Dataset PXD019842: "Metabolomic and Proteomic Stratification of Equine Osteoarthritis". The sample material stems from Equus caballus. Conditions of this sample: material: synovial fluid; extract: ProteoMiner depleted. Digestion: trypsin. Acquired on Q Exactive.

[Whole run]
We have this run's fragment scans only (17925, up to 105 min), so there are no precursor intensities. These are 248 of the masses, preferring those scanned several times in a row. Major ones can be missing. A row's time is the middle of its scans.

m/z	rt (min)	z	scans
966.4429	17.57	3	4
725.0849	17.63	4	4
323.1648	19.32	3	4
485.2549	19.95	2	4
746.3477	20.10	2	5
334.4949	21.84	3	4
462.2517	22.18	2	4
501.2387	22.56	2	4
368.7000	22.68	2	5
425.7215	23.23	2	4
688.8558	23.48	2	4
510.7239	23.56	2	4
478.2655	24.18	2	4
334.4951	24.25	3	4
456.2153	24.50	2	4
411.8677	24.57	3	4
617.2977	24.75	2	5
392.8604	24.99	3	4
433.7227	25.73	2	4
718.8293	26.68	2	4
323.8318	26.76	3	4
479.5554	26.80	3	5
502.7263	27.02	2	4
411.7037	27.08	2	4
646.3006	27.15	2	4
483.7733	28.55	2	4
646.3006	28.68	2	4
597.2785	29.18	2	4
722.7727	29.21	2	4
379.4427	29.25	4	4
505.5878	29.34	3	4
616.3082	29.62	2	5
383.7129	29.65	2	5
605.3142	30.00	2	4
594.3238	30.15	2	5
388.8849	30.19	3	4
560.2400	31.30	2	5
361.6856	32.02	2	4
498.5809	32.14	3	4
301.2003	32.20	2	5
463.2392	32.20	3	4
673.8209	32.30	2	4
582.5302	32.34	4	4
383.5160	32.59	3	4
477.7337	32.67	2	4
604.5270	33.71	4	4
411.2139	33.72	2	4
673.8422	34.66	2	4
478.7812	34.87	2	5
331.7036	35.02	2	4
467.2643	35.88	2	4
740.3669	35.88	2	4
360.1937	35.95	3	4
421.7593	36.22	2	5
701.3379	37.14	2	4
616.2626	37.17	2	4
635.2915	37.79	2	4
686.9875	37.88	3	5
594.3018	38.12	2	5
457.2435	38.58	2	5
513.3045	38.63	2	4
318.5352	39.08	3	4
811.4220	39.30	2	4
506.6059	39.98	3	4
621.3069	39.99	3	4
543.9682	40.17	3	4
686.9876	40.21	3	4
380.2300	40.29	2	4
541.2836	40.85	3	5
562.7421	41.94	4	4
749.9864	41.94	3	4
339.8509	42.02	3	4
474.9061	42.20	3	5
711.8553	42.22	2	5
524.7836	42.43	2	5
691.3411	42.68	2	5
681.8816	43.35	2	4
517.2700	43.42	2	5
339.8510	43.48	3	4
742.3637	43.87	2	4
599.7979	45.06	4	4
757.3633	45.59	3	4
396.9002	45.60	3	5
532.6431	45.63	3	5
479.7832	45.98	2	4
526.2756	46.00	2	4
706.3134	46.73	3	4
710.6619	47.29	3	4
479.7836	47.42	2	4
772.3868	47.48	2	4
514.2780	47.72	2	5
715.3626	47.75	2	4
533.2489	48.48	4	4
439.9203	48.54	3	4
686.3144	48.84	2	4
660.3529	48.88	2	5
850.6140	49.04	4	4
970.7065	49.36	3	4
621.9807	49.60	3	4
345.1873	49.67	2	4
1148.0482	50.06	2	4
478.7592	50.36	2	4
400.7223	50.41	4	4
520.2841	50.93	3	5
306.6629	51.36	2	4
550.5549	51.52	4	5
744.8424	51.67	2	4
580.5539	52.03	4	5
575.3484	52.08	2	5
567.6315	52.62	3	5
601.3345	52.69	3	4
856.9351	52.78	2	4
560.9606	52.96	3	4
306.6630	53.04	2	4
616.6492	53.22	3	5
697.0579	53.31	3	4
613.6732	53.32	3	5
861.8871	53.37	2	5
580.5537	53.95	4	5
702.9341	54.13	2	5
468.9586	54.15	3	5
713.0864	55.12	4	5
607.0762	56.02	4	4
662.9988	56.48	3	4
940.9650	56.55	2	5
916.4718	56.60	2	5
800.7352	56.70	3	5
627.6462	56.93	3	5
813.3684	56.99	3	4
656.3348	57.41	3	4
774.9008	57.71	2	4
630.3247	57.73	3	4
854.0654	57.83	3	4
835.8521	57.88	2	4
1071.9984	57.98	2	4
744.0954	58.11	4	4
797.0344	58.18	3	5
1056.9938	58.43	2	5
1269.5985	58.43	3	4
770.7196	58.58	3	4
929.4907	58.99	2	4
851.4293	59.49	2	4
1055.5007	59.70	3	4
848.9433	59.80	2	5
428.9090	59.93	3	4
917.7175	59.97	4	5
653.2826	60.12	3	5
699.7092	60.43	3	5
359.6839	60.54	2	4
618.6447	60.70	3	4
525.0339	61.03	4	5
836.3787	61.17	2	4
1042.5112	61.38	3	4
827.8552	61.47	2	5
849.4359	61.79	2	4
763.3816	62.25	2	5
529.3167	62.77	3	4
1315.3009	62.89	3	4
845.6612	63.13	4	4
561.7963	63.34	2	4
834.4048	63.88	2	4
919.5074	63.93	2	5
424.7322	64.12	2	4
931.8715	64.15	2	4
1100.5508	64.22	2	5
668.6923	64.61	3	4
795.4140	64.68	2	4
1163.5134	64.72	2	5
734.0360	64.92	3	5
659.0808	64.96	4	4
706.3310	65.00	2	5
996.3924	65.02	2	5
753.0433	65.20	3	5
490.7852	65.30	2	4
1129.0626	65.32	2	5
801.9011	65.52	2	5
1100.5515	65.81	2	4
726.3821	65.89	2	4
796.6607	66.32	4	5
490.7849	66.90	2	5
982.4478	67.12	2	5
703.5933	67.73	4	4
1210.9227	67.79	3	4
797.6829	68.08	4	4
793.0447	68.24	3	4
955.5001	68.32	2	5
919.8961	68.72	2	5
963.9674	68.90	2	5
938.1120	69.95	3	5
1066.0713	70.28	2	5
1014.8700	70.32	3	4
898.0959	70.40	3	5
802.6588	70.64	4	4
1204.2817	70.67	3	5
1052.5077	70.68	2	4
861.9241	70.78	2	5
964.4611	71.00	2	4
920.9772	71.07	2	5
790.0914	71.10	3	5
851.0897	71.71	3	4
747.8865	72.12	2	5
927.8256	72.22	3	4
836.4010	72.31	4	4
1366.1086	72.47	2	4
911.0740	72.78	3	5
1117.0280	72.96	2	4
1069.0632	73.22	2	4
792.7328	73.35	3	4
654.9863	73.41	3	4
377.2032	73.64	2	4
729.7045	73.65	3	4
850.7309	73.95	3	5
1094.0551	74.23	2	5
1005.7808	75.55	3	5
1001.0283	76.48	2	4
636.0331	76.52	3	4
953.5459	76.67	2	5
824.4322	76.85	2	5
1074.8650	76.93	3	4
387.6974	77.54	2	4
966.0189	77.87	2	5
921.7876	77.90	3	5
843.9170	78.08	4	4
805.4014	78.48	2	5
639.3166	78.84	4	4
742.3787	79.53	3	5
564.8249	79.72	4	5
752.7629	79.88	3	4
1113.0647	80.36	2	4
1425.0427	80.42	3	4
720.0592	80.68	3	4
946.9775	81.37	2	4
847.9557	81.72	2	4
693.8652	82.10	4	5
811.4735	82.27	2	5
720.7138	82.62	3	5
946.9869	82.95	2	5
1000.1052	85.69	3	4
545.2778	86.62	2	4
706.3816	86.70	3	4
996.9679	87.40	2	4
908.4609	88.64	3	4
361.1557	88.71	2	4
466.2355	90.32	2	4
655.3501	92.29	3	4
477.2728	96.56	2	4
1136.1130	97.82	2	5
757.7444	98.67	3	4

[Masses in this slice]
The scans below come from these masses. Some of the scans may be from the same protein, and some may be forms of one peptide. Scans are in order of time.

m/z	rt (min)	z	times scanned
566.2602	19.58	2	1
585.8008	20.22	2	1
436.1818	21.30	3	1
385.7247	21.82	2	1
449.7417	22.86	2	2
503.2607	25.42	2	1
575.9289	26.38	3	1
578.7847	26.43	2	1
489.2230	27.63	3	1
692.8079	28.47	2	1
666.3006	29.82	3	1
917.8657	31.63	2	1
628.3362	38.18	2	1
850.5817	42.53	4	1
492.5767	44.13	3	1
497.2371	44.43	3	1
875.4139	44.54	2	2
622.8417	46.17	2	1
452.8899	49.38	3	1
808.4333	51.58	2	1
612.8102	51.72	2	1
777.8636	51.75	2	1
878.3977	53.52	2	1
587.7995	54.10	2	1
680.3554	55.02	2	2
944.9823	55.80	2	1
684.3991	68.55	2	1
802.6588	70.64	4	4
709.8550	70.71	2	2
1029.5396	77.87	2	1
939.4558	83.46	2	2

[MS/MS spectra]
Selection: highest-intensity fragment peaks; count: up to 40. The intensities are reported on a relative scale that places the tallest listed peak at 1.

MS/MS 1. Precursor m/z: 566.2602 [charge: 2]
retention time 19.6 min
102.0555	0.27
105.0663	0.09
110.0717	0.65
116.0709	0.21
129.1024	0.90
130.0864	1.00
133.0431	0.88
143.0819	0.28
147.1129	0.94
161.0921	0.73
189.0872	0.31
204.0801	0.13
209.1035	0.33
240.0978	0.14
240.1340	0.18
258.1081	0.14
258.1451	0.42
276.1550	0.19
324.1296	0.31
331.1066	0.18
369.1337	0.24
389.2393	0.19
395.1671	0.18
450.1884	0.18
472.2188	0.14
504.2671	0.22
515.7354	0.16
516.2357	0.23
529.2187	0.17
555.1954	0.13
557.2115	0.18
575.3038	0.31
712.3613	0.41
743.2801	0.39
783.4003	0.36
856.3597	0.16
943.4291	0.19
Proposed peptides:
1. TSC[Carbamidomethyl]AHADLEK (confidence 99%)
Source protein: Complement C5 (C5, A0A9L0RMF3)
Interpreted peaks: {"immonium E": 102.06, "immonium H": 110.07, "y1-H2O+": 129.10, "y1-NH3+": 130.09, "immonium C(cam)": 133.04, "y1+": 147.11, "a2+": 161.09, "b2+": 189.09, "internal-AH": 209.10, "y2-H2O+": 258.15, "y2+": 276.16, "internal-HAD": 324.13, "b3-H2O+": 331.11, "internal-C[Carbamidomethyl]AH": 369.13, "y3+": 389.24, "internal-AHAD": 395.17, "y8++": 472.22, "y4+": 504.27, "y9++": 515.74, "a5+": 529.22, "b5+": 557.21, "y5+": 575.30, "y6+": 712.36, "b7+": 743.28, "y7+": 783.40, "b8+": 856.36, "y8+": 943.43}

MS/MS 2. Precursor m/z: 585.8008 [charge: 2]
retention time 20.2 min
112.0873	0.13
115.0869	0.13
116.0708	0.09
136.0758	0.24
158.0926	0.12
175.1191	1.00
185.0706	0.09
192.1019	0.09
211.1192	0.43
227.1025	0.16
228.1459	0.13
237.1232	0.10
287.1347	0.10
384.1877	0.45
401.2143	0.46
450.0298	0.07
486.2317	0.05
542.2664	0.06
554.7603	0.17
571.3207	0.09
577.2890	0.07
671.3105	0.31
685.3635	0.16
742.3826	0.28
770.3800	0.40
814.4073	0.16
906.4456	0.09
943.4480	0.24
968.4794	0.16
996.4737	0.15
Proposed peptides:
1. AREENAVPER (confidence 99%)
Source protein: Inter-alpha-trypsin inhibitor heavy chain H3 (ITIH3, F7AE68)
Interpreted peaks: {"immonium R-NH3": 112.09, "y1-NH3+": 158.09, "y1+": 175.12, "b2-NH3+": 211.12, "internal-PE": 227.10, "b2+": 228.15, "y2-NH3+": 287.13, "y3-NH3+": 384.19, "y3+": 401.21, "b4+": 486.23, "y5+": 571.32, "parent-NH3++": 577.29, "b6+": 671.31, "y6+": 685.36, "a7+": 742.38, "b7+": 770.38, "y7+": 814.41, "y8+": 943.45, "a9+": 968.48, "b9+": 996.47}

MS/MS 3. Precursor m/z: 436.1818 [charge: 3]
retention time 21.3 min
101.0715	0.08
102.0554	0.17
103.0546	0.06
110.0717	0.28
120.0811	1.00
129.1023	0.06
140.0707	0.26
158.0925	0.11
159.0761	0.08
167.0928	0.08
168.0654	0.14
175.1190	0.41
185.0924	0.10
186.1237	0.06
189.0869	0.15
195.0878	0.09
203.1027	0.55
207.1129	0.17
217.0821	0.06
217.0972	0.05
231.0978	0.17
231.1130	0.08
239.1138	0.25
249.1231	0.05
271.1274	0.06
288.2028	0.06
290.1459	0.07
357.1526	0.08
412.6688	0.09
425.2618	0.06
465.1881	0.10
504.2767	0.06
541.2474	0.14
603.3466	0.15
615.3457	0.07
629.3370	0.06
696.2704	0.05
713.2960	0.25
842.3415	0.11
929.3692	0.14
Proposed peptides:
1. TEFSEGDNHDR (confidence 99%)
Source protein: Clusterin (CLU, Q29482)
Interpreted peaks: {"immonium E": 102.06, "immonium H": 110.07, "immonium F": 120.08, "y1-NH3+": 158.09, "y1+": 175.12, "internal-SE-CO": 189.09, "a2+": 203.10, "internal-SE": 217.08, "b2+": 231.10, "y4++": 271.13, "y2+": 290.15, "y6++": 357.15, "y7-H2O++": 412.67, "y8++": 465.19, "y4+": 541.25, "y6-NH3+": 696.27, "y6+": 713.30, "y7+": 842.34, "y8+": 929.37}

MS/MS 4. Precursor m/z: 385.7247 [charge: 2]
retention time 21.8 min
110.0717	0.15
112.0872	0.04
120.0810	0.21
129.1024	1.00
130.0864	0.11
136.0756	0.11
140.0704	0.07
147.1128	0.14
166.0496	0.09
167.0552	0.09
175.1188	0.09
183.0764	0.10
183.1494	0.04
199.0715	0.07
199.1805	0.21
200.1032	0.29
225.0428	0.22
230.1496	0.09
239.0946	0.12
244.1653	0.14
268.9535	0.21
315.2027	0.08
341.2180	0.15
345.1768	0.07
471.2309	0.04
Proposed peptides:
1. KVSDPPK (confidence 95%)
Source protein: Variable charge Y-linked palindromic region P8 (VCY@, D1LU80)
Interpreted peaks: {"y1-H2O+": 129.10, "y1-NH3+": 130.09, "y1+": 147.11, "y2+": 244.17, "b3+": 315.20, "y3+": 341.22}

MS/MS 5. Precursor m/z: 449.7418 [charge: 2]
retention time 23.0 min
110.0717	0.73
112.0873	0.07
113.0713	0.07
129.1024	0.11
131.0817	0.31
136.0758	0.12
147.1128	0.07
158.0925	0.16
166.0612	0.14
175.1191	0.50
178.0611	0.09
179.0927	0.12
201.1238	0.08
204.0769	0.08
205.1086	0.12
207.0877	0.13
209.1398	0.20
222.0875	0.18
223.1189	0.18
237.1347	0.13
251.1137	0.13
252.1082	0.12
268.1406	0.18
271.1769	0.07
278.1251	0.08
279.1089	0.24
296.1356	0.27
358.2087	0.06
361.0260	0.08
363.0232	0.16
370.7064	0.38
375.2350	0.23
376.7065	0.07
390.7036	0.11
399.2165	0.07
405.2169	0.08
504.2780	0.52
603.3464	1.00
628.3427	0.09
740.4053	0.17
Proposed peptides:
1. [Carbamidomethyl]-THVESLR (confidence 90%)
Source protein: Apolipoprotein A-I (APOA1, A0A9L0RR06)
Interpreted peaks: {"immonium H": 110.07, "immonium R-NH3": 112.09, "a1+": 131.08, "y1-NH3+": 158.09, "y1+": 175.12, "internal-SL": 201.12, "internal-HV-CO": 209.14, "internal-HV": 237.13, "a2+": 268.14, "y2-NH3+": 271.18, "b2-H2O+": 278.13, "b2+": 296.14, "y3-NH3+": 358.21, "y6++": 370.71, "y3+": 375.24, "y4+": 504.28, "y5+": 603.35, "y6+": 740.41}

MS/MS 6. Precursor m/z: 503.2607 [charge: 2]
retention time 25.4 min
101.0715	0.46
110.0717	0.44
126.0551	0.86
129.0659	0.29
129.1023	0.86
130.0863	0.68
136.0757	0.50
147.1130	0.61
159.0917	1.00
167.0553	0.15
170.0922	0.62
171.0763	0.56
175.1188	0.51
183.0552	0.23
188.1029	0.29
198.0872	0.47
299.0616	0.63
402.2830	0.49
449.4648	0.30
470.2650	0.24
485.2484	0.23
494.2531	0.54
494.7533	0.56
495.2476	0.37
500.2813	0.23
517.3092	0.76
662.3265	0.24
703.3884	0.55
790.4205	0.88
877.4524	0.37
Proposed peptides:
1. QSSWDRVK (confidence 99%)
Source protein: Apolipoprotein A-I (APOA1, A0A9L0RR06)
Interpreted peaks: {"a1+": 101.07, "y1-H2O+": 129.10, "y1-NH3+": 130.09, "y1+": 147.11, "immonium W": 159.09, "a2+": 188.10, "b2-H2O+": 198.09, "y3+": 402.28, "parent-H2O++": 494.25, "parent-H2O++ M+1": 494.75, "y4-NH3+": 500.28, "y4+": 517.31, "y5+": 703.39, "y6+": 790.42, "y7+": 877.45}

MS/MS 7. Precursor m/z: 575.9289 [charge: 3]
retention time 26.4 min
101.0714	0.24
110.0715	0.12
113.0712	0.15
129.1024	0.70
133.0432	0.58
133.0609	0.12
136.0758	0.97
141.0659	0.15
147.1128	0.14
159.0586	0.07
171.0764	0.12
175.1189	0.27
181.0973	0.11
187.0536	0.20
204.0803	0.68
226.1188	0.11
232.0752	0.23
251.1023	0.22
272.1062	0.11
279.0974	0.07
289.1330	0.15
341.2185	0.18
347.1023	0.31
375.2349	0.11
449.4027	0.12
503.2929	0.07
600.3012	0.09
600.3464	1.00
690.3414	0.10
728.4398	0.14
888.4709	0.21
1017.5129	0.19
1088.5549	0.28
Proposed peptides:
1. C[Carbamidomethyl]ADYQAEC[Carbamidomethyl]KPQVTR (confidence 99%)
Source protein: Vitronectin (VTN, F6V881)
Interpreted peaks: {"immonium Q": 101.07, "a1+": 133.04, "immonium Y": 136.08, "y1+": 175.12, "a2+": 204.08, "internal-PQ": 226.12, "b2+": 232.08, "internal-DY-CO": 251.10, "internal-DY": 279.10, "internal-C[Carbamidomethyl]K": 289.13, "b3+": 347.10, "y3+": 375.23, "y4+": 503.29, "y10-NH3++": 600.30, "y5+": 600.35, "y11++": 690.34, "y6+": 728.44, "y7+": 888.47, "y8+": 1017.51, "y9+": 1088.55}

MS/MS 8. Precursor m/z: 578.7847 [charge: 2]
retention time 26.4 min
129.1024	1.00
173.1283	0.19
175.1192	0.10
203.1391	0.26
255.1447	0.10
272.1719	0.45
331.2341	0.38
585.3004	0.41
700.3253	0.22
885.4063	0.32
Proposed peptides:
1. ASLGQDSPEPR (confidence 90%)
Source protein: Plexin domain containing 2 (PLXDC2, F6QFQ3)
Interpreted peaks: {"y1+": 175.12, "y2-NH3+": 255.14, "y2+": 272.17, "y5+": 585.30, "y6+": 700.33}

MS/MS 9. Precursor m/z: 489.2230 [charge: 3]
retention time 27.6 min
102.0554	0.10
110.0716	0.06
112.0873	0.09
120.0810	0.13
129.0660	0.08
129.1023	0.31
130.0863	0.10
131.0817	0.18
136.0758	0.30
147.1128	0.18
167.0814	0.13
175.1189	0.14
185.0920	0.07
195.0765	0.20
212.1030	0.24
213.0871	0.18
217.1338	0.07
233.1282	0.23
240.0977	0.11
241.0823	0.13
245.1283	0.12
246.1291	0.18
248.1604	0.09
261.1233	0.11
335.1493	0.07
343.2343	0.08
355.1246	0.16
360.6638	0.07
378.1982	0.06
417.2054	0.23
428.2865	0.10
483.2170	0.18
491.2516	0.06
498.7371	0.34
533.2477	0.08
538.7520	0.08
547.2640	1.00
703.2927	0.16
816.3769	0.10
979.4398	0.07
Proposed peptides:
1. QEDPYLNDRC[Carbamidomethyl]R (confidence 99%)
Source protein: Fibulin-1 (FBLN1, A0A3Q2GXX5)
Interpreted peaks: {"immonium E": 102.06, "immonium R-NH3": 112.09, "immonium Y": 136.08, "y1+": 175.12, "internal-DP-CO": 185.09, "internal-DP": 213.09, "internal-PY-CO": 233.13, "b2-H2O+": 240.10, "b2-NH3+": 241.08, "y3++": 246.13, "internal-PY": 261.12, "y2+": 335.15, "b3-H2O+": 355.12, "y5++": 360.66, "y6++": 417.21, "parent-H2O+++": 483.22, "y3+": 491.25, "y7++": 498.74, "y8-NH3++": 538.75, "y8++": 547.26, "y5-NH3+": 703.29, "y6-NH3+": 816.38, "y7-NH3+": 979.44}

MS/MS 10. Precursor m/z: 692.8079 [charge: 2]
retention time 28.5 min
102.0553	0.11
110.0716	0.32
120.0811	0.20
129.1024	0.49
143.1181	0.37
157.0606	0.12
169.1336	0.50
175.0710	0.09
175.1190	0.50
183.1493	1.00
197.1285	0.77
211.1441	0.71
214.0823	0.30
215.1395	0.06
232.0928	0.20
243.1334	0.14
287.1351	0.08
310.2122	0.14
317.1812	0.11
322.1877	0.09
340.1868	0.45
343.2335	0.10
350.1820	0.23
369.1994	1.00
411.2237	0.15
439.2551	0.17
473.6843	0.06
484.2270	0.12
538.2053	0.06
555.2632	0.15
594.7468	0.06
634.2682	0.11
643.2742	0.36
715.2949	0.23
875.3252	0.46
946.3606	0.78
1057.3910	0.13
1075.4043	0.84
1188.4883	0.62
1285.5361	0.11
Proposed peptides:
1. VPLEAC[Carbamidomethyl]C[Carbamidomethyl]ADGHR (confidence 99%)
Source protein: Fibulin-1 (FBLN1, A0A3Q2GXX5)
Interpreted peaks: {"immonium E": 102.06, "immonium H": 110.07, "a2+": 169.13, "y1+": 175.12, "internal-PL-CO": 183.15, "b2+": 197.13, "internal-PL": 211.14, "internal-LE-CO": 215.14, "internal-LE": 243.13, "b3+": 310.21, "internal-PLE": 340.19, "y3+": 369.20, "internal-PLEA": 411.22, "b4+": 439.26, "y8++": 473.68, "y4+": 484.23, "y9++": 538.21, "y5+": 555.26, "y10++": 594.75, "y11-H2O++": 634.27, "y11++": 643.27, "y6+": 715.29, "y7+": 875.33, "y8+": 946.36, "y9-H2O+": 1057.39, "y9+": 1075.40, "y10+": 1188.49, "y11+": 1285.54}

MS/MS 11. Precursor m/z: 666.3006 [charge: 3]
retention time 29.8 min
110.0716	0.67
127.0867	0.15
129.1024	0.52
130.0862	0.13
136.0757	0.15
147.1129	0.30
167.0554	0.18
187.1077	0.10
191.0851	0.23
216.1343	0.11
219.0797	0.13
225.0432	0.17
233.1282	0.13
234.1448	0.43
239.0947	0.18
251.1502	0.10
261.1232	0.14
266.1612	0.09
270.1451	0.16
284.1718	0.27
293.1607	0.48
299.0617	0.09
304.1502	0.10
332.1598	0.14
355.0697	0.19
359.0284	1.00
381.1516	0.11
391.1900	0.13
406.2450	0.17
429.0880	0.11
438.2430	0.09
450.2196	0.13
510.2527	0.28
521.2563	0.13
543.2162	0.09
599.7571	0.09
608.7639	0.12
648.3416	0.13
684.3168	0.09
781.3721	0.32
Proposed peptides:
1. M[Oxidation]ATQHRDC[Carbamidomethyl]SLPYASESK (confidence 90%)
Source protein: Fibulin-1 (FBLN1, A0A3Q2GXX5)
Interpreted peaks: {"immonium H": 110.07, "y1-H2O+": 129.10, "y1-NH3+": 130.09, "immonium Y": 136.08, "y1+": 147.11, "a2+": 191.09, "y2-H2O+": 216.13, "b2+": 219.08, "y2+": 234.14, "internal-PYA": 332.16, "y7++": 391.19, "y4+": 450.22, "y5+": 521.26, "b9-H2O++": 543.22, "b10-H2O++": 599.76, "b10++": 608.76, "y6+": 684.32, "y7+": 781.37}

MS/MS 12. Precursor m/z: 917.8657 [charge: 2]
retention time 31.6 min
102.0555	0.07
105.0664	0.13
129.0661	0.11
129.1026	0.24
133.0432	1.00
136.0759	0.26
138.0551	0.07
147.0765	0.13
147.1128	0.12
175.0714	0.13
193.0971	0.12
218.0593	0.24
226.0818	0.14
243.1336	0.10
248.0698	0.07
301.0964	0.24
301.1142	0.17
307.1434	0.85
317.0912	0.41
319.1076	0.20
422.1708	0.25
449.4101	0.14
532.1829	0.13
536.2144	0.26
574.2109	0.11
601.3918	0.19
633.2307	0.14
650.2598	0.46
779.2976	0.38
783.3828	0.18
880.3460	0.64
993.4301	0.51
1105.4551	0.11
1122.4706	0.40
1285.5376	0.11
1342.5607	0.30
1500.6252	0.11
Proposed peptides:
1. SSC[Carbamidomethyl]GTGYELTENNDC[Carbamidomethyl]K (confidence 99%)
Source protein: Fibulin-1 (FBLN1, A0A3Q2GXX5)
Interpreted peaks: {"immonium E": 102.06, "y1-H2O+": 129.10, "immonium C(cam)": 133.04, "immonium Y": 136.08, "a2+": 147.08, "y1+": 147.11, "b2+": 175.07, "internal-C[Carbamidomethyl]G": 218.06, "internal-EL": 243.13, "internal-SC[Carbamidomethyl]": 248.07, "internal-C[Carbamidomethyl]GT-H2O": 301.10, "y2+": 307.14, "b3-H2O+": 317.09, "internal-C[Carbamidomethyl]GT": 319.11, "y3+": 422.17, "b6-H2O+": 532.18, "y4+": 536.21, "y5-NH3+": 633.23, "y5+": 650.26, "y6+": 779.30, "y7+": 880.35, "y8+": 993.43, "y9-NH3+": 1105.46, "y9+": 1122.47, "y10+": 1285.54, "y11+": 1342.56, "y13+": 1500.63}

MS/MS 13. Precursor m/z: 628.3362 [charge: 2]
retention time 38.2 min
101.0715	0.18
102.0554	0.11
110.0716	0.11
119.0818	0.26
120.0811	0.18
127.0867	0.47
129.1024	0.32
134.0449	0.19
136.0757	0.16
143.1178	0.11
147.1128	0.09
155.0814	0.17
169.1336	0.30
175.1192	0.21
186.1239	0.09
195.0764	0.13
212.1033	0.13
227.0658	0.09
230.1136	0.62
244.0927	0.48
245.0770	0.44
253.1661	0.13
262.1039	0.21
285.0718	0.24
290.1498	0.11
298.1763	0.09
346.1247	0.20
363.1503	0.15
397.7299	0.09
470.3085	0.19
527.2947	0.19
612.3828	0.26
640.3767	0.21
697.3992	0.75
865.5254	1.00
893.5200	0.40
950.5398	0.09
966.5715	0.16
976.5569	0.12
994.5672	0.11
Proposed peptides:
1. LREQLGPVTQD (confidence 99%)
Source protein: Apolipoprotein A-I (APOA1, A0A9L0RR06)
Interpreted peaks: {"immonium Q": 101.07, "immonium E": 102.06, "y1+": 134.04, "y2-H2O+": 244.09, "y2-NH3+": 245.08, "b2-NH3+": 253.17, "y2+": 262.10, "internal-PVT": 298.18, "y3-NH3+": 346.12, "y3+": 363.15, "b7++": 397.73, "b4+": 527.29, "a5+": 612.38, "b5+": 640.38, "b6+": 697.40, "a8+": 865.53, "b8+": 893.52, "a9+": 966.57, "b9-H2O+": 976.56, "b9+": 994.57}

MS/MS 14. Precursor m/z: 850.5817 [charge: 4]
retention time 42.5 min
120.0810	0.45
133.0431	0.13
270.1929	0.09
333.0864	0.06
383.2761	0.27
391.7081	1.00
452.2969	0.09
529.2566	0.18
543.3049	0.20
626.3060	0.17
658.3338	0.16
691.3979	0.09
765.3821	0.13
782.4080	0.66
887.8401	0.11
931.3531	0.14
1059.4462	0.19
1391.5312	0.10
Proposed peptides:
1. RLLC[Carbamidomethyl]N[Deamidated]GDNDC[Carbamidomethyl]GDFSDEDDC[Carbamidomethyl]ENDPRPPC[Carbamidomethyl]R (confidence 90%)
Source protein: Complement component C9 (C9, P48770)
Interpreted peaks: {"immonium F": 120.08, "immonium C(cam)": 133.04, "b2+": 270.19, "internal-C[Carbamidomethyl]N[Deamidated]G": 333.09, "b3+": 383.28, "y6++": 391.71, "y4+": 529.26, "b4+": 543.30, "b5+": 658.33, "y6-NH3+": 765.38, "y6+": 782.41, "y14++": 887.84, "y15++": 931.35, "b9+": 1059.45, "b12+": 1391.53}

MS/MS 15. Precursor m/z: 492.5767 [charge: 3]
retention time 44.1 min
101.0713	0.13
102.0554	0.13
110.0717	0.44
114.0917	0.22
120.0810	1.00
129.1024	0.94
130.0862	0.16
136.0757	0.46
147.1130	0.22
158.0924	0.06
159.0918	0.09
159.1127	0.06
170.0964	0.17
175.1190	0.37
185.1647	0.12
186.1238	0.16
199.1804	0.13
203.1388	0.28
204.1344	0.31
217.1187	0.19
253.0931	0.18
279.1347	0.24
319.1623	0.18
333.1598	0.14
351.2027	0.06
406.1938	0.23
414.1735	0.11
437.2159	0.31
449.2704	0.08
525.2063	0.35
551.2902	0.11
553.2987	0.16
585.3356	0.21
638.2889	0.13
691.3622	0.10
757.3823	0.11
Proposed peptides:
1. DHSGQIFSVVSN[Deamidated]GK (confidence 99%)
Source protein: Thrombospondin-1 (THBS1, F6YR34)
Interpreted peaks: {"immonium Q": 101.07, "immonium H": 110.07, "immonium F": 120.08, "y1-H2O+": 129.10, "y1-NH3+": 130.09, "y1+": 147.11, "y2-H2O+": 186.12, "y2+": 204.13, "b2+": 253.09, "y3+": 319.16, "y4+": 406.19, "b5+": 525.21, "b6+": 638.29, "y7+": 691.36}

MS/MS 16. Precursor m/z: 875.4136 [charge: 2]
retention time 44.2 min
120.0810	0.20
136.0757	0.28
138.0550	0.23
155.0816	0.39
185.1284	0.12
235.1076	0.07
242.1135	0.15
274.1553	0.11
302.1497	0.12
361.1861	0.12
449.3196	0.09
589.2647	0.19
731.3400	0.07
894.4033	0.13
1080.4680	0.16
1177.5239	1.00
Proposed peptides:
1. LASPGFPGEYANNQER (confidence 90%)
Source protein: Complement C1s subcomponent (MASP2, F6YAM5)
Interpreted peaks: {"immonium F": 120.08, "immonium Y": 136.08, "internal-PG": 155.08, "b2+": 185.13, "internal-YA": 235.11, "internal-SPG": 242.11, "internal-PGF": 302.15, "y10++": 589.26, "y6+": 731.34, "y7+": 894.40, "y9+": 1080.47, "y10+": 1177.52}

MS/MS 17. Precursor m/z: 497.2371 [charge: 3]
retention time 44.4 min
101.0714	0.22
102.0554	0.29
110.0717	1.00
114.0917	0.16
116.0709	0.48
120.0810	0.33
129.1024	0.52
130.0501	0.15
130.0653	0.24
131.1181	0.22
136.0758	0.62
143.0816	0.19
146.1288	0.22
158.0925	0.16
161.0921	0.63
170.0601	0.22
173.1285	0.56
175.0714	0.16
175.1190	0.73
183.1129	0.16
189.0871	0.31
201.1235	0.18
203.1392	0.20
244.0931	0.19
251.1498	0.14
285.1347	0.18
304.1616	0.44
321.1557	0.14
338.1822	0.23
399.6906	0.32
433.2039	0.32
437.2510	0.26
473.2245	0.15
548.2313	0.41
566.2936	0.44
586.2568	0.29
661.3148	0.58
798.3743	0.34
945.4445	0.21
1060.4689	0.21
Proposed peptides:
1. TSLQDFHLDEER (confidence 99%)
Source protein: Serpin family F member 1 (SERPINF1, A0A9L0TIY3)
Interpreted peaks: {"immonium Q": 101.07, "immonium E": 102.06, "immonium H": 110.07, "immonium F": 120.08, "y1-NH3+": 158.09, "a2+": 161.09, "internal-SL-CO": 173.13, "y1+": 175.12, "internal-SL-H2O": 183.11, "b2+": 189.09, "internal-SL": 201.12, "internal-QD": 244.09, "internal-HL": 251.15, "internal-FH": 285.13, "y2+": 304.16, "y6++": 399.69, "y3+": 433.20, "y7++": 473.22, "y4+": 548.23, "y9-NH3++": 586.26, "y5+": 661.31, "y6+": 798.37, "y7+": 945.44, "y8+": 1060.47}

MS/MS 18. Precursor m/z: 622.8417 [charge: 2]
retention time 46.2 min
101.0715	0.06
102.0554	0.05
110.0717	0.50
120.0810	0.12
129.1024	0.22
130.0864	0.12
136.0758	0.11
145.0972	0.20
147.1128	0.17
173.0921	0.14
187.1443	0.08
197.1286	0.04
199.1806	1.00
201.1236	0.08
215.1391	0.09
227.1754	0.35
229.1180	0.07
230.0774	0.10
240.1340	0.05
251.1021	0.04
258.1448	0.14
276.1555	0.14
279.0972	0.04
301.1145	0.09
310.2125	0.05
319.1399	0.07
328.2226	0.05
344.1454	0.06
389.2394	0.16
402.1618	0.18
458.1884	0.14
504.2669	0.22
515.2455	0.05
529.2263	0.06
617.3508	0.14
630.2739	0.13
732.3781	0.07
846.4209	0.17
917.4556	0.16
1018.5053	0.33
Proposed peptides:
1. ILTANDIDIEK (confidence 99%)
Source protein: Apolipoprotein D (APOD, A0A9L0SZP4)
Interpreted peaks: {"immonium E": 102.06, "y1-H2O+": 129.10, "y1-NH3+": 130.09, "internal-TA-CO": 145.10, "y1+": 147.11, "internal-TA": 173.09, "internal-LT-CO": 187.14, "internal-LT-H2O": 197.13, "a2+": 199.18, "internal-DI-CO": 201.12, "internal-LT": 215.14, "b2+": 227.18, "internal-DI": 229.12, "internal-ND": 230.08, "y2-H2O+": 258.14, "y2+": 276.16, "internal-AND": 301.11, "b3-H2O+": 310.21, "b3+": 328.22, "internal-DID": 344.15, "y3+": 389.24, "internal-TAND": 402.16, "internal-NDID": 458.19, "y4+": 504.27, "y5+": 617.35, "y6+": 732.38, "y7+": 846.42, "y8+": 917.46, "y9+": 1018.51}

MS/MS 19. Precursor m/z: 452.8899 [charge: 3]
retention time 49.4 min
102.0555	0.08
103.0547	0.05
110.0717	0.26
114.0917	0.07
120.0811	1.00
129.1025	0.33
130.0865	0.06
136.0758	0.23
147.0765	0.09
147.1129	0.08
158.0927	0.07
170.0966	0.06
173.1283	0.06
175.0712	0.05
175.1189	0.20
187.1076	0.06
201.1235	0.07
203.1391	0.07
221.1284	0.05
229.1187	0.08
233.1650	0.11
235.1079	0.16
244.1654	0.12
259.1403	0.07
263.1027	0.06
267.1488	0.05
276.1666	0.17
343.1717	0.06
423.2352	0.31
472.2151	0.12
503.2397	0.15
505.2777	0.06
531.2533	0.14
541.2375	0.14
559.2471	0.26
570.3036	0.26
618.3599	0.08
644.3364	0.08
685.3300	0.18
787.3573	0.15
Proposed peptides:
1. ARDESLDFFTR (confidence 99%)
Source protein: Apolipoprotein B (APOB, A0A3Q2HRX3)
Interpreted peaks: {"immonium E": 102.06, "immonium F": 120.08, "y1-NH3+": 158.09, "internal-SL-CO": 173.13, "y1+": 175.12, "internal-SL": 201.12, "internal-LD": 229.12, "internal-DF-CO": 235.11, "y2-NH3+": 259.14, "internal-DF": 263.10, "y2+": 276.17, "b3+": 343.17, "y3+": 423.24, "b4+": 472.22, "a5+": 531.25, "b5-H2O+": 541.24, "b5+": 559.25, "y4+": 570.30, "y5+": 685.33, "b7+": 787.36}

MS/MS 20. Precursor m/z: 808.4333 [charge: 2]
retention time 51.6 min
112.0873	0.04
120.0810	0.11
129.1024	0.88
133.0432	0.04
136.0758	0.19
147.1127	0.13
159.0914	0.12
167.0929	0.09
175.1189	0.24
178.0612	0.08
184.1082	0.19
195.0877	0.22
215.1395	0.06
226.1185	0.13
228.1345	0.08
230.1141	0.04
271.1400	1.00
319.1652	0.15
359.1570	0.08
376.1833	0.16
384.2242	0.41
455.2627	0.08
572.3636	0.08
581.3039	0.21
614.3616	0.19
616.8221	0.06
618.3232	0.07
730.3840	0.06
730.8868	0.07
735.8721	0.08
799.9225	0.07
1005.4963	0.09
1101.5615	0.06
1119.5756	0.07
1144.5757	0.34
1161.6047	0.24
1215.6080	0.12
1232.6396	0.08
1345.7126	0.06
Proposed peptides:
1. [Carbamidomethyl]-VNLAPFSEELRQR (confidence 90%)
Source protein: Apolipoprotein A-I (APOA1, A0A9L0RR06)
Interpreted peaks: {"immonium R-NH3": 112.09, "immonium F": 120.08, "a1+": 129.10, "y1+": 175.12, "internal-NL": 228.13, "b2+": 271.14, "b3+": 384.22, "b4+": 455.26, "y4+": 572.36, "y9++": 581.30, "y10++": 616.82, "y12++": 730.38, "y12++ M+1": 730.89, "parent-NH3++": 799.92, "y9-NH3+": 1144.58, "y9+": 1161.60, "y10-NH3+": 1215.61, "y10+": 1232.64, "y11+": 1345.71}

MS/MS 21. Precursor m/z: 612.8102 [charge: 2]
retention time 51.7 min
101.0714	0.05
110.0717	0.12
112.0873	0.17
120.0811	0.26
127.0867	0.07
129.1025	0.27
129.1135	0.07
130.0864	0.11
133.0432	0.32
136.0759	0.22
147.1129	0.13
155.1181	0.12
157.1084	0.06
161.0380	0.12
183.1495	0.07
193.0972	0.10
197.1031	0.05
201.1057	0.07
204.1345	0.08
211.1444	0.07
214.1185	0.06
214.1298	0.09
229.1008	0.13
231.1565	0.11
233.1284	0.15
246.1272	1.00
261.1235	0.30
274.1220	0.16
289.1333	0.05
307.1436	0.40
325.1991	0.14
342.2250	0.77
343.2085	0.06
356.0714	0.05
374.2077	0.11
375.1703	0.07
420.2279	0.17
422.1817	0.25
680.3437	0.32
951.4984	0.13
Proposed peptides:
1. C[Carbamidomethyl]LTGLPYIC[Carbamidomethyl]K (confidence 99%)
Source protein: C-type mannose receptor 2 (MRC2, F6SEM5)
Interpreted peaks: {"y1-H2O+": 129.10, "y1-NH3+": 130.09, "a1+": 133.04, "immonium Y": 136.08, "y1+": 147.11, "internal-LP-CO": 183.15, "internal-LP": 211.14, "internal-PY-CO": 233.13, "a2+": 246.13, "internal-PY": 261.12, "b2+": 274.12, "y2-H2O+": 289.13, "y2+": 307.14, "internal-LPY": 374.21, "b3+": 375.17, "y3+": 420.23, "y5+": 680.34, "y8+": 951.50}

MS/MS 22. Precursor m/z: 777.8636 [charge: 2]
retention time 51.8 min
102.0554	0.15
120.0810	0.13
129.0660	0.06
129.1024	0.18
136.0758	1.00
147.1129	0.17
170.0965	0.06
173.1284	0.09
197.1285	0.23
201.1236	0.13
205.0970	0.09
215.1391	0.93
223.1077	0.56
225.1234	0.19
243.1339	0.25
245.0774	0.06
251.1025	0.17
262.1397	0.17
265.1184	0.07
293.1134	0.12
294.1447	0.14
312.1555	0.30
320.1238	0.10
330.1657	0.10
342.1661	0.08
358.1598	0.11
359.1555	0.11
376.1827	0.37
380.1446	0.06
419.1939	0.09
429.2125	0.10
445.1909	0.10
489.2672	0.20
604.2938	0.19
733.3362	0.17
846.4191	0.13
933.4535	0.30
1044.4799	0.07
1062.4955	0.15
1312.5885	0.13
Proposed peptides:
1. ELSYESLEDINDK (confidence 99%)
Source protein: Complement C5 (C5, A0A9L0RMF3)
Interpreted peaks: {"a1+": 102.06, "y1-H2O+": 129.10, "immonium Y": 136.08, "y1+": 147.11, "internal-LS-CO": 173.13, "internal-LS": 201.12, "a2+": 215.14, "internal-SY-CO": 223.11, "b2-H2O+": 225.12, "b2+": 243.13, "internal-ED": 245.08, "internal-SY": 251.10, "y2+": 262.14, "internal-YE-CO": 265.12, "internal-YE": 293.11, "b3-H2O+": 312.16, "b3+": 330.17, "internal-LED": 358.16, "y3-NH3+": 359.16, "y3+": 376.18, "internal-SYE": 380.14, "internal-SLED": 445.19, "y4+": 489.27, "y5+": 604.29, "y6+": 733.34, "y7+": 846.42, "y8+": 933.45, "y9-H2O+": 1044.48, "y9+": 1062.50, "y11+": 1312.59}

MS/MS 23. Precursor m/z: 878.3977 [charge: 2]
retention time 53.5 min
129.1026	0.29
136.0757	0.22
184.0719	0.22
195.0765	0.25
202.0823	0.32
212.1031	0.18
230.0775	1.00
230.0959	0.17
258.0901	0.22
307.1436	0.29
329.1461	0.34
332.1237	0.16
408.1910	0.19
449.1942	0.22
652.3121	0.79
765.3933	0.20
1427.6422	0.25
Proposed peptides:
1. NDVPC[Carbamidomethyl]NYQLPFTC[Carbamidomethyl]K (confidence 90%)
Source protein: Aggrecan core protein (ACAN, F7C3C6)
Interpreted peaks: {"y1-H2O+": 129.10, "immonium Y": 136.08, "a2+": 202.08, "b2+": 230.08, "internal-PC[Carbamidomethyl]-CO": 230.10, "internal-PC[Carbamidomethyl]": 258.09, "y2+": 307.14, "b3+": 329.15, "y3+": 408.19, "y5+": 652.31, "y6+": 765.39, "y11+": 1427.64}

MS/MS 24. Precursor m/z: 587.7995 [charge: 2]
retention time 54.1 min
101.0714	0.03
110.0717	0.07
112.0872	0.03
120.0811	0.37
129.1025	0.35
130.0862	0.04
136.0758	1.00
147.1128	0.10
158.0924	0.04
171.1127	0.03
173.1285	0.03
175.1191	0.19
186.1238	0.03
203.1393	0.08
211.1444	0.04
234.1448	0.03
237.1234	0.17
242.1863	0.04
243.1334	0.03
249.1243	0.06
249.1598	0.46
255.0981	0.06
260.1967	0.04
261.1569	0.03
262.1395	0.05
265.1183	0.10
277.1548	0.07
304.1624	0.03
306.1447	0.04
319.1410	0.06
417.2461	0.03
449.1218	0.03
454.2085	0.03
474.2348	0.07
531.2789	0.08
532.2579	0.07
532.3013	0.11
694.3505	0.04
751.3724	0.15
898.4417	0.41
Proposed peptides:
1. YIFGNYIER (confidence 99%)
Source protein: Inter-alpha-trypsin inhibitor heavy chain H3 (ITIH3, F7AE68)
Interpreted peaks: {"immonium R-NH3": 112.09, "immonium F": 120.08, "immonium Y": 136.08, "y1-NH3+": 158.09, "y1+": 175.12, "internal-IE": 243.13, "a2+": 249.16, "b2+": 277.15, "y2+": 304.16, "internal-FGN": 319.14, "y3+": 417.25, "y5+": 694.35, "y6+": 751.37, "y7+": 898.44}

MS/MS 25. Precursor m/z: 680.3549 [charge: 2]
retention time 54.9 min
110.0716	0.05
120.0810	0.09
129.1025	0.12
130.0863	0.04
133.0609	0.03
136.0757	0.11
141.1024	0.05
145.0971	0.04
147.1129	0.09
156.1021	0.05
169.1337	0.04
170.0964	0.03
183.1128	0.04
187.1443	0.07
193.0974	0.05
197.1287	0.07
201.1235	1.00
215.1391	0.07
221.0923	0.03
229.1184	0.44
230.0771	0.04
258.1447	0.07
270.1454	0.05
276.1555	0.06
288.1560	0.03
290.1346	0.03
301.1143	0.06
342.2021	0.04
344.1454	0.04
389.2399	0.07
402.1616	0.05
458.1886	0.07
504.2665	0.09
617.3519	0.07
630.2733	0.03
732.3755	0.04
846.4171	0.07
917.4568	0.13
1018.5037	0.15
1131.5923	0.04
Relative to scan 18, the neutral mass is about 115.03 Da heavier. Shared peaks include that scan's y2+, y3+, y4+, y5+, y6+, y7+, y8+ and y9+. Moved by the same mass: that scan's b2+ to 342.20 (b3+ here).
Proposed peptides:
1. DILTANDIDIEK (confidence 99%)
Source protein: Apolipoprotein D (APOD, A0A9L0SZP4)
Interpreted peaks: {"y1-H2O+": 129.10, "y1-NH3+": 130.09, "y1+": 147.11, "internal-LT-CO": 187.14, "internal-LT-H2O": 197.13, "a2+": 201.12, "internal-LT": 215.14, "b2+": 229.12, "internal-ND": 230.08, "y2-H2O+": 258.14, "y2+": 276.16, "internal-AND": 301.11, "b3+": 342.20, "internal-DID": 344.15, "y3+": 389.24, "internal-TAND": 402.16, "internal-NDID": 458.19, "y4+": 504.27, "y5+": 617.35, "y6+": 732.38, "y7+": 846.42, "y8+": 917.46, "y9+": 1018.50, "y10+": 1131.59}

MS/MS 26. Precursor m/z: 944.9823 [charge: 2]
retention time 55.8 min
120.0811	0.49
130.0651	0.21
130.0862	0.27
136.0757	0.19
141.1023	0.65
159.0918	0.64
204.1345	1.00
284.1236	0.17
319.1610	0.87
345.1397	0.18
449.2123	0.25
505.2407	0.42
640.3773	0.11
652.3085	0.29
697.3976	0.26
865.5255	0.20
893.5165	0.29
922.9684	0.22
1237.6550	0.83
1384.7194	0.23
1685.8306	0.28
Proposed peptides: unassigned

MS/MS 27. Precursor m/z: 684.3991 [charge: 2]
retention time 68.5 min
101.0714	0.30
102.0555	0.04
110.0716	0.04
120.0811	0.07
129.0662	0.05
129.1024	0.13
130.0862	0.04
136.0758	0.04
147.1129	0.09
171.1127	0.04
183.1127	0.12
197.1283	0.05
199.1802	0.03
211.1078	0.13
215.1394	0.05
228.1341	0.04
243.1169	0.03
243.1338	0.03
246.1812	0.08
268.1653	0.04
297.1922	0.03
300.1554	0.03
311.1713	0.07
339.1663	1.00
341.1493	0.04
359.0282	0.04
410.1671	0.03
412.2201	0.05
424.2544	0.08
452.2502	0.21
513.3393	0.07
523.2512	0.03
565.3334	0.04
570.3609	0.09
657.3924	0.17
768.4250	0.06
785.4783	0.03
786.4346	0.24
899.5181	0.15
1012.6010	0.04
Proposed peptides:
1. AGNILLSE[Carbamidomethyl]PGLVK (confidence 70%)
Source protein: Serine/threonine-protein kinase TAO2 (TAOK2, A0A5F5PYI2), if the peptide is right
Interpreted peaks: {"a2+": 101.07, "b2+": 129.07, "y1-H2O+": 129.10, "y1-NH3+": 130.09, "y1+": 147.11, "internal-GL": 171.11, "internal-NI": 228.13, "y2+": 246.18, "internal-PGL": 268.17, "b4-NH3+": 339.17, "b5-NH3+": 452.25, "y5+": 513.34, "b6-NH3+": 565.33, "y7-H2O+": 768.43, "y7+": 786.43, "y8+": 899.52, "y9+": 1012.60}

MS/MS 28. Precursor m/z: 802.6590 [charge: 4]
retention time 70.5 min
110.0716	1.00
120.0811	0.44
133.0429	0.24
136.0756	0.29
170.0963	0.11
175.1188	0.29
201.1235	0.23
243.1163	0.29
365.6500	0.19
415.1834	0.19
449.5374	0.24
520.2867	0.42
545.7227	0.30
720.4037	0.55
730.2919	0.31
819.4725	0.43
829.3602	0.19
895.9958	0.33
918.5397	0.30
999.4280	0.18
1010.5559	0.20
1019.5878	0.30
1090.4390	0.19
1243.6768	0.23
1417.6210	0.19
Proposed peptides:
1. SC[Carbamidomethyl]RPNDVTC[Carbamidomethyl]VLDPVHTISHTVVSLPTFR (confidence 90%)
Source protein: Fibulin-1 (FBLN1, A0A3Q2GXX5)
Interpreted peaks: {"immonium H": 110.07, "immonium F": 120.08, "immonium C(cam)": 133.04, "y1+": 175.12, "internal-VT": 201.12, "b6++": 365.65, "b7++": 415.18, "y4+": 520.29, "b9++": 545.72, "y6+": 720.40, "b6+": 730.29, "y7+": 819.47, "b7+": 829.36, "y16++": 896.00, "y8+": 918.54, "y9+": 1019.59, "b9+": 1090.44, "y11+": 1243.68, "b12+": 1417.62}

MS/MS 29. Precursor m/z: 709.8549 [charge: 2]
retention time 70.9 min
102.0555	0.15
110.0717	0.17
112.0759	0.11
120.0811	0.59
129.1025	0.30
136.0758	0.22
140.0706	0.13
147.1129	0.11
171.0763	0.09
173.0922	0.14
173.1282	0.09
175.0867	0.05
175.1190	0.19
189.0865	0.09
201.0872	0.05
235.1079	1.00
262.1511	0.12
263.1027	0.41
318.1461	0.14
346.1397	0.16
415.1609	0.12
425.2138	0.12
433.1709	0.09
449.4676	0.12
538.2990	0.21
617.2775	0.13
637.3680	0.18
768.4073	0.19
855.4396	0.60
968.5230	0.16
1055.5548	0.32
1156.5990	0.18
Proposed peptides:
1. DFTSLSMVLYSR (confidence 99%)
Source protein: Vitamin D-binding protein (GC, F6T0P6)
Interpreted peaks: {"immonium F": 120.08, "immonium Y": 136.08, "internal-TS-H2O": 171.08, "y1+": 175.12, "internal-TS": 189.09, "a2+": 235.11, "y2+": 262.15, "b2+": 263.10, "internal-SMV": 318.15, "b3-H2O+": 346.14, "y3+": 425.21, "b4-H2O+": 433.17, "y4+": 538.30, "y5+": 637.37, "y6+": 768.41, "y7+": 855.44, "y8+": 968.52, "y9+": 1055.55, "y10+": 1156.60}

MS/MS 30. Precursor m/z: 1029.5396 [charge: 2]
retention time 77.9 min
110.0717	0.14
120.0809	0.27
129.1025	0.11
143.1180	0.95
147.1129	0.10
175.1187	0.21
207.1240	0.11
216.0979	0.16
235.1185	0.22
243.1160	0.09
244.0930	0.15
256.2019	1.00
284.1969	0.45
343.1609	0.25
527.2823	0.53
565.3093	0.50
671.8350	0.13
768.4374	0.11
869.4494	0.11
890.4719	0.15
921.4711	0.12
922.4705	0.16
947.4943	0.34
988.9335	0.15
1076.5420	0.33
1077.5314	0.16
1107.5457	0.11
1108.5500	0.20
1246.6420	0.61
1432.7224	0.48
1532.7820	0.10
Proposed peptides:
1. [Carbamidomethyl]-LIQDVWGIEGPIDAAFTR (confidence 65%)
Source protein: Vitronectin (VTN, F6V881), if the peptide is right
Interpreted peaks: {"immonium F": 120.08, "a1+": 143.12, "y1+": 175.12, "internal-QD-CO": 216.10, "internal-QD": 244.09, "a2+": 256.20, "b2+": 284.20, "internal-QDV": 343.16, "b4+": 527.28, "y5+": 565.31, "b7+": 869.45, "y8+": 890.47, "y9+": 947.49, "y10+": 1076.54, "y12+": 1246.64, "y13+": 1432.72}

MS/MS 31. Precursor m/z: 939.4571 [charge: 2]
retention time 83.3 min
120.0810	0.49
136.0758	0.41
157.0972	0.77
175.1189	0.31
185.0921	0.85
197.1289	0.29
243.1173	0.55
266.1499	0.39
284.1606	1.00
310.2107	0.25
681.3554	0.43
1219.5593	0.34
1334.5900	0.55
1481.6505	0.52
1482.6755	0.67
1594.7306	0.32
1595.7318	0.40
Proposed peptides:
1. SPVLFDFFEDTELYR (confidence 99%)
Source protein: Histidine-rich glycoprotein (hrg, A0A915VF08)
Interpreted peaks: {"immonium F": 120.08, "immonium Y": 136.08, "a2+": 157.10, "y1+": 175.12, "b2+": 185.09, "internal-PV": 197.13, "b3-H2O+": 266.15, "b3+": 284.16, "internal-PVL": 310.21, "y5+": 681.36, "y9+": 1219.56, "y10+": 1334.59, "y11+": 1481.65, "y12+": 1594.73, "y12+ M+1": 1595.73}

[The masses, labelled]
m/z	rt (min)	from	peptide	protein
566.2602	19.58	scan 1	TSC[Carbamidomethyl]AHADLEK	Complement C5 (A0A9L0RMF3)
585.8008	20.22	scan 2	AREENAVPER	ITIH3
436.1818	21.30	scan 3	TEFSEGDNHDR	CLU
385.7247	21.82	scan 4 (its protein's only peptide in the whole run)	KVSDPPK	VCY@ (rests on one peptide)
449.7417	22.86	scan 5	[Carbamidomethyl]-THVESLR	APOA1
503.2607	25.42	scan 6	QSSWDRVK	APOA1
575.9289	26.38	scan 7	C[Carbamidomethyl]ADYQAEC[Carbamidomethyl]KPQVTR	VTN
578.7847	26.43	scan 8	ASLGQDSPEPR	PLXDC2
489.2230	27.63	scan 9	QEDPYLNDRC[Carbamidomethyl]R	FBLN1
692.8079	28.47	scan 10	VPLEAC[Carbamidomethyl]C[Carbamidomethyl]ADGHR	FBLN1
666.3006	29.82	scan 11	M[Oxidation]ATQHRDC[Carbamidomethyl]SLPYASESK	FBLN1
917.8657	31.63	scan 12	SSC[Carbamidomethyl]GTGYELTENNDC[Carbamidomethyl]K	FBLN1
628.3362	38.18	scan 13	LREQLGPVTQD	APOA1
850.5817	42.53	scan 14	RLLC[Carbamidomethyl]N[Deamidated]GDNDC[Carbamidomethyl]GDFSDEDDC[Carbamidomethyl]ENDPRPPC[Carbamidomethyl]R	C9
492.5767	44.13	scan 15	DHSGQIFSVVSN[Deamidated]GK	THBS1
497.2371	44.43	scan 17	TSLQDFHLDEER	SERPINF1
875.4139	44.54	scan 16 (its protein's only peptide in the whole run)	LASPGFPGEYANNQER	MASP2 (rests on one peptide)
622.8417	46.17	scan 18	ILTANDIDIEK	APOD
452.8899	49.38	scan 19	ARDESLDFFTR	APOB
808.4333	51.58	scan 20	[Carbamidomethyl]-VNLAPFSEELRQR	APOA1
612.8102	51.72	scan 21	C[Carbamidomethyl]LTGLPYIC[Carbamidomethyl]K	MRC2
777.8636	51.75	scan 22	ELSYESLEDINDK	Complement C5 (A0A9L0RMF3)
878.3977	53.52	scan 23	NDVPC[Carbamidomethyl]NYQLPFTC[Carbamidomethyl]K	ACAN
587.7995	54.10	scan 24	YIFGNYIER	ITIH3
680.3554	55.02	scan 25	DILTANDIDIEK	APOD
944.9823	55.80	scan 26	unknown	-
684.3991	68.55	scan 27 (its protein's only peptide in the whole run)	AGNILLSE[Carbamidomethyl]PGLVK (uncertain)	TAOK2, if the peptide is right (rests on one peptide)
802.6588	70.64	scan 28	SC[Carbamidomethyl]RPNDVTC[Carbamidomethyl]VLDPVHTISHTVVSLPTFR	FBLN1
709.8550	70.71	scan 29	DFTSLSMVLYSR	Vitamin D-binding protein (F6T0P6)
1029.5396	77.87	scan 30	[Carbamidomethyl]-LIQDVWGIEGPIDAAFTR (uncertain)	VTN, if the peptide is right
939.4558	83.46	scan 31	SPVLFDFFEDTELYR	hrg

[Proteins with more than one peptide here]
- Scans 1 and 22: 2 peptides of Complement C5 (C5, A0A9L0RMF3). These scans cover residues 309-321 and 1604-1613 of its 1679 residues.
- Scans 2 and 24: 2 peptides of Inter-alpha-trypsin inhibitor heavy chain H3 (ITIH3, F7AE68). These scans cover residues 369-378 and 541-549 of its 884 residues.
- Scans 5, 6, 13 and 20: 4 peptides of Apolipoprotein A-I (APOA1, A0A9L0RR06). These scans cover residues 28-35, 83-93 and 162-181 of its 251 residues.
- Scans 9, 10, 11, 12 and 28: 5 peptides of Fibulin-1 (FBLN1, A0A3Q2GXX5). These scans cover residues 30-58, 173-183, 248-263 and 582-609 of its 705 residues.
- Scans 18 and 25: 2 peptides of Apolipoprotein D (APOD, A0A9L0SZP4). These scans cover residues 263-274 of its 287 residues.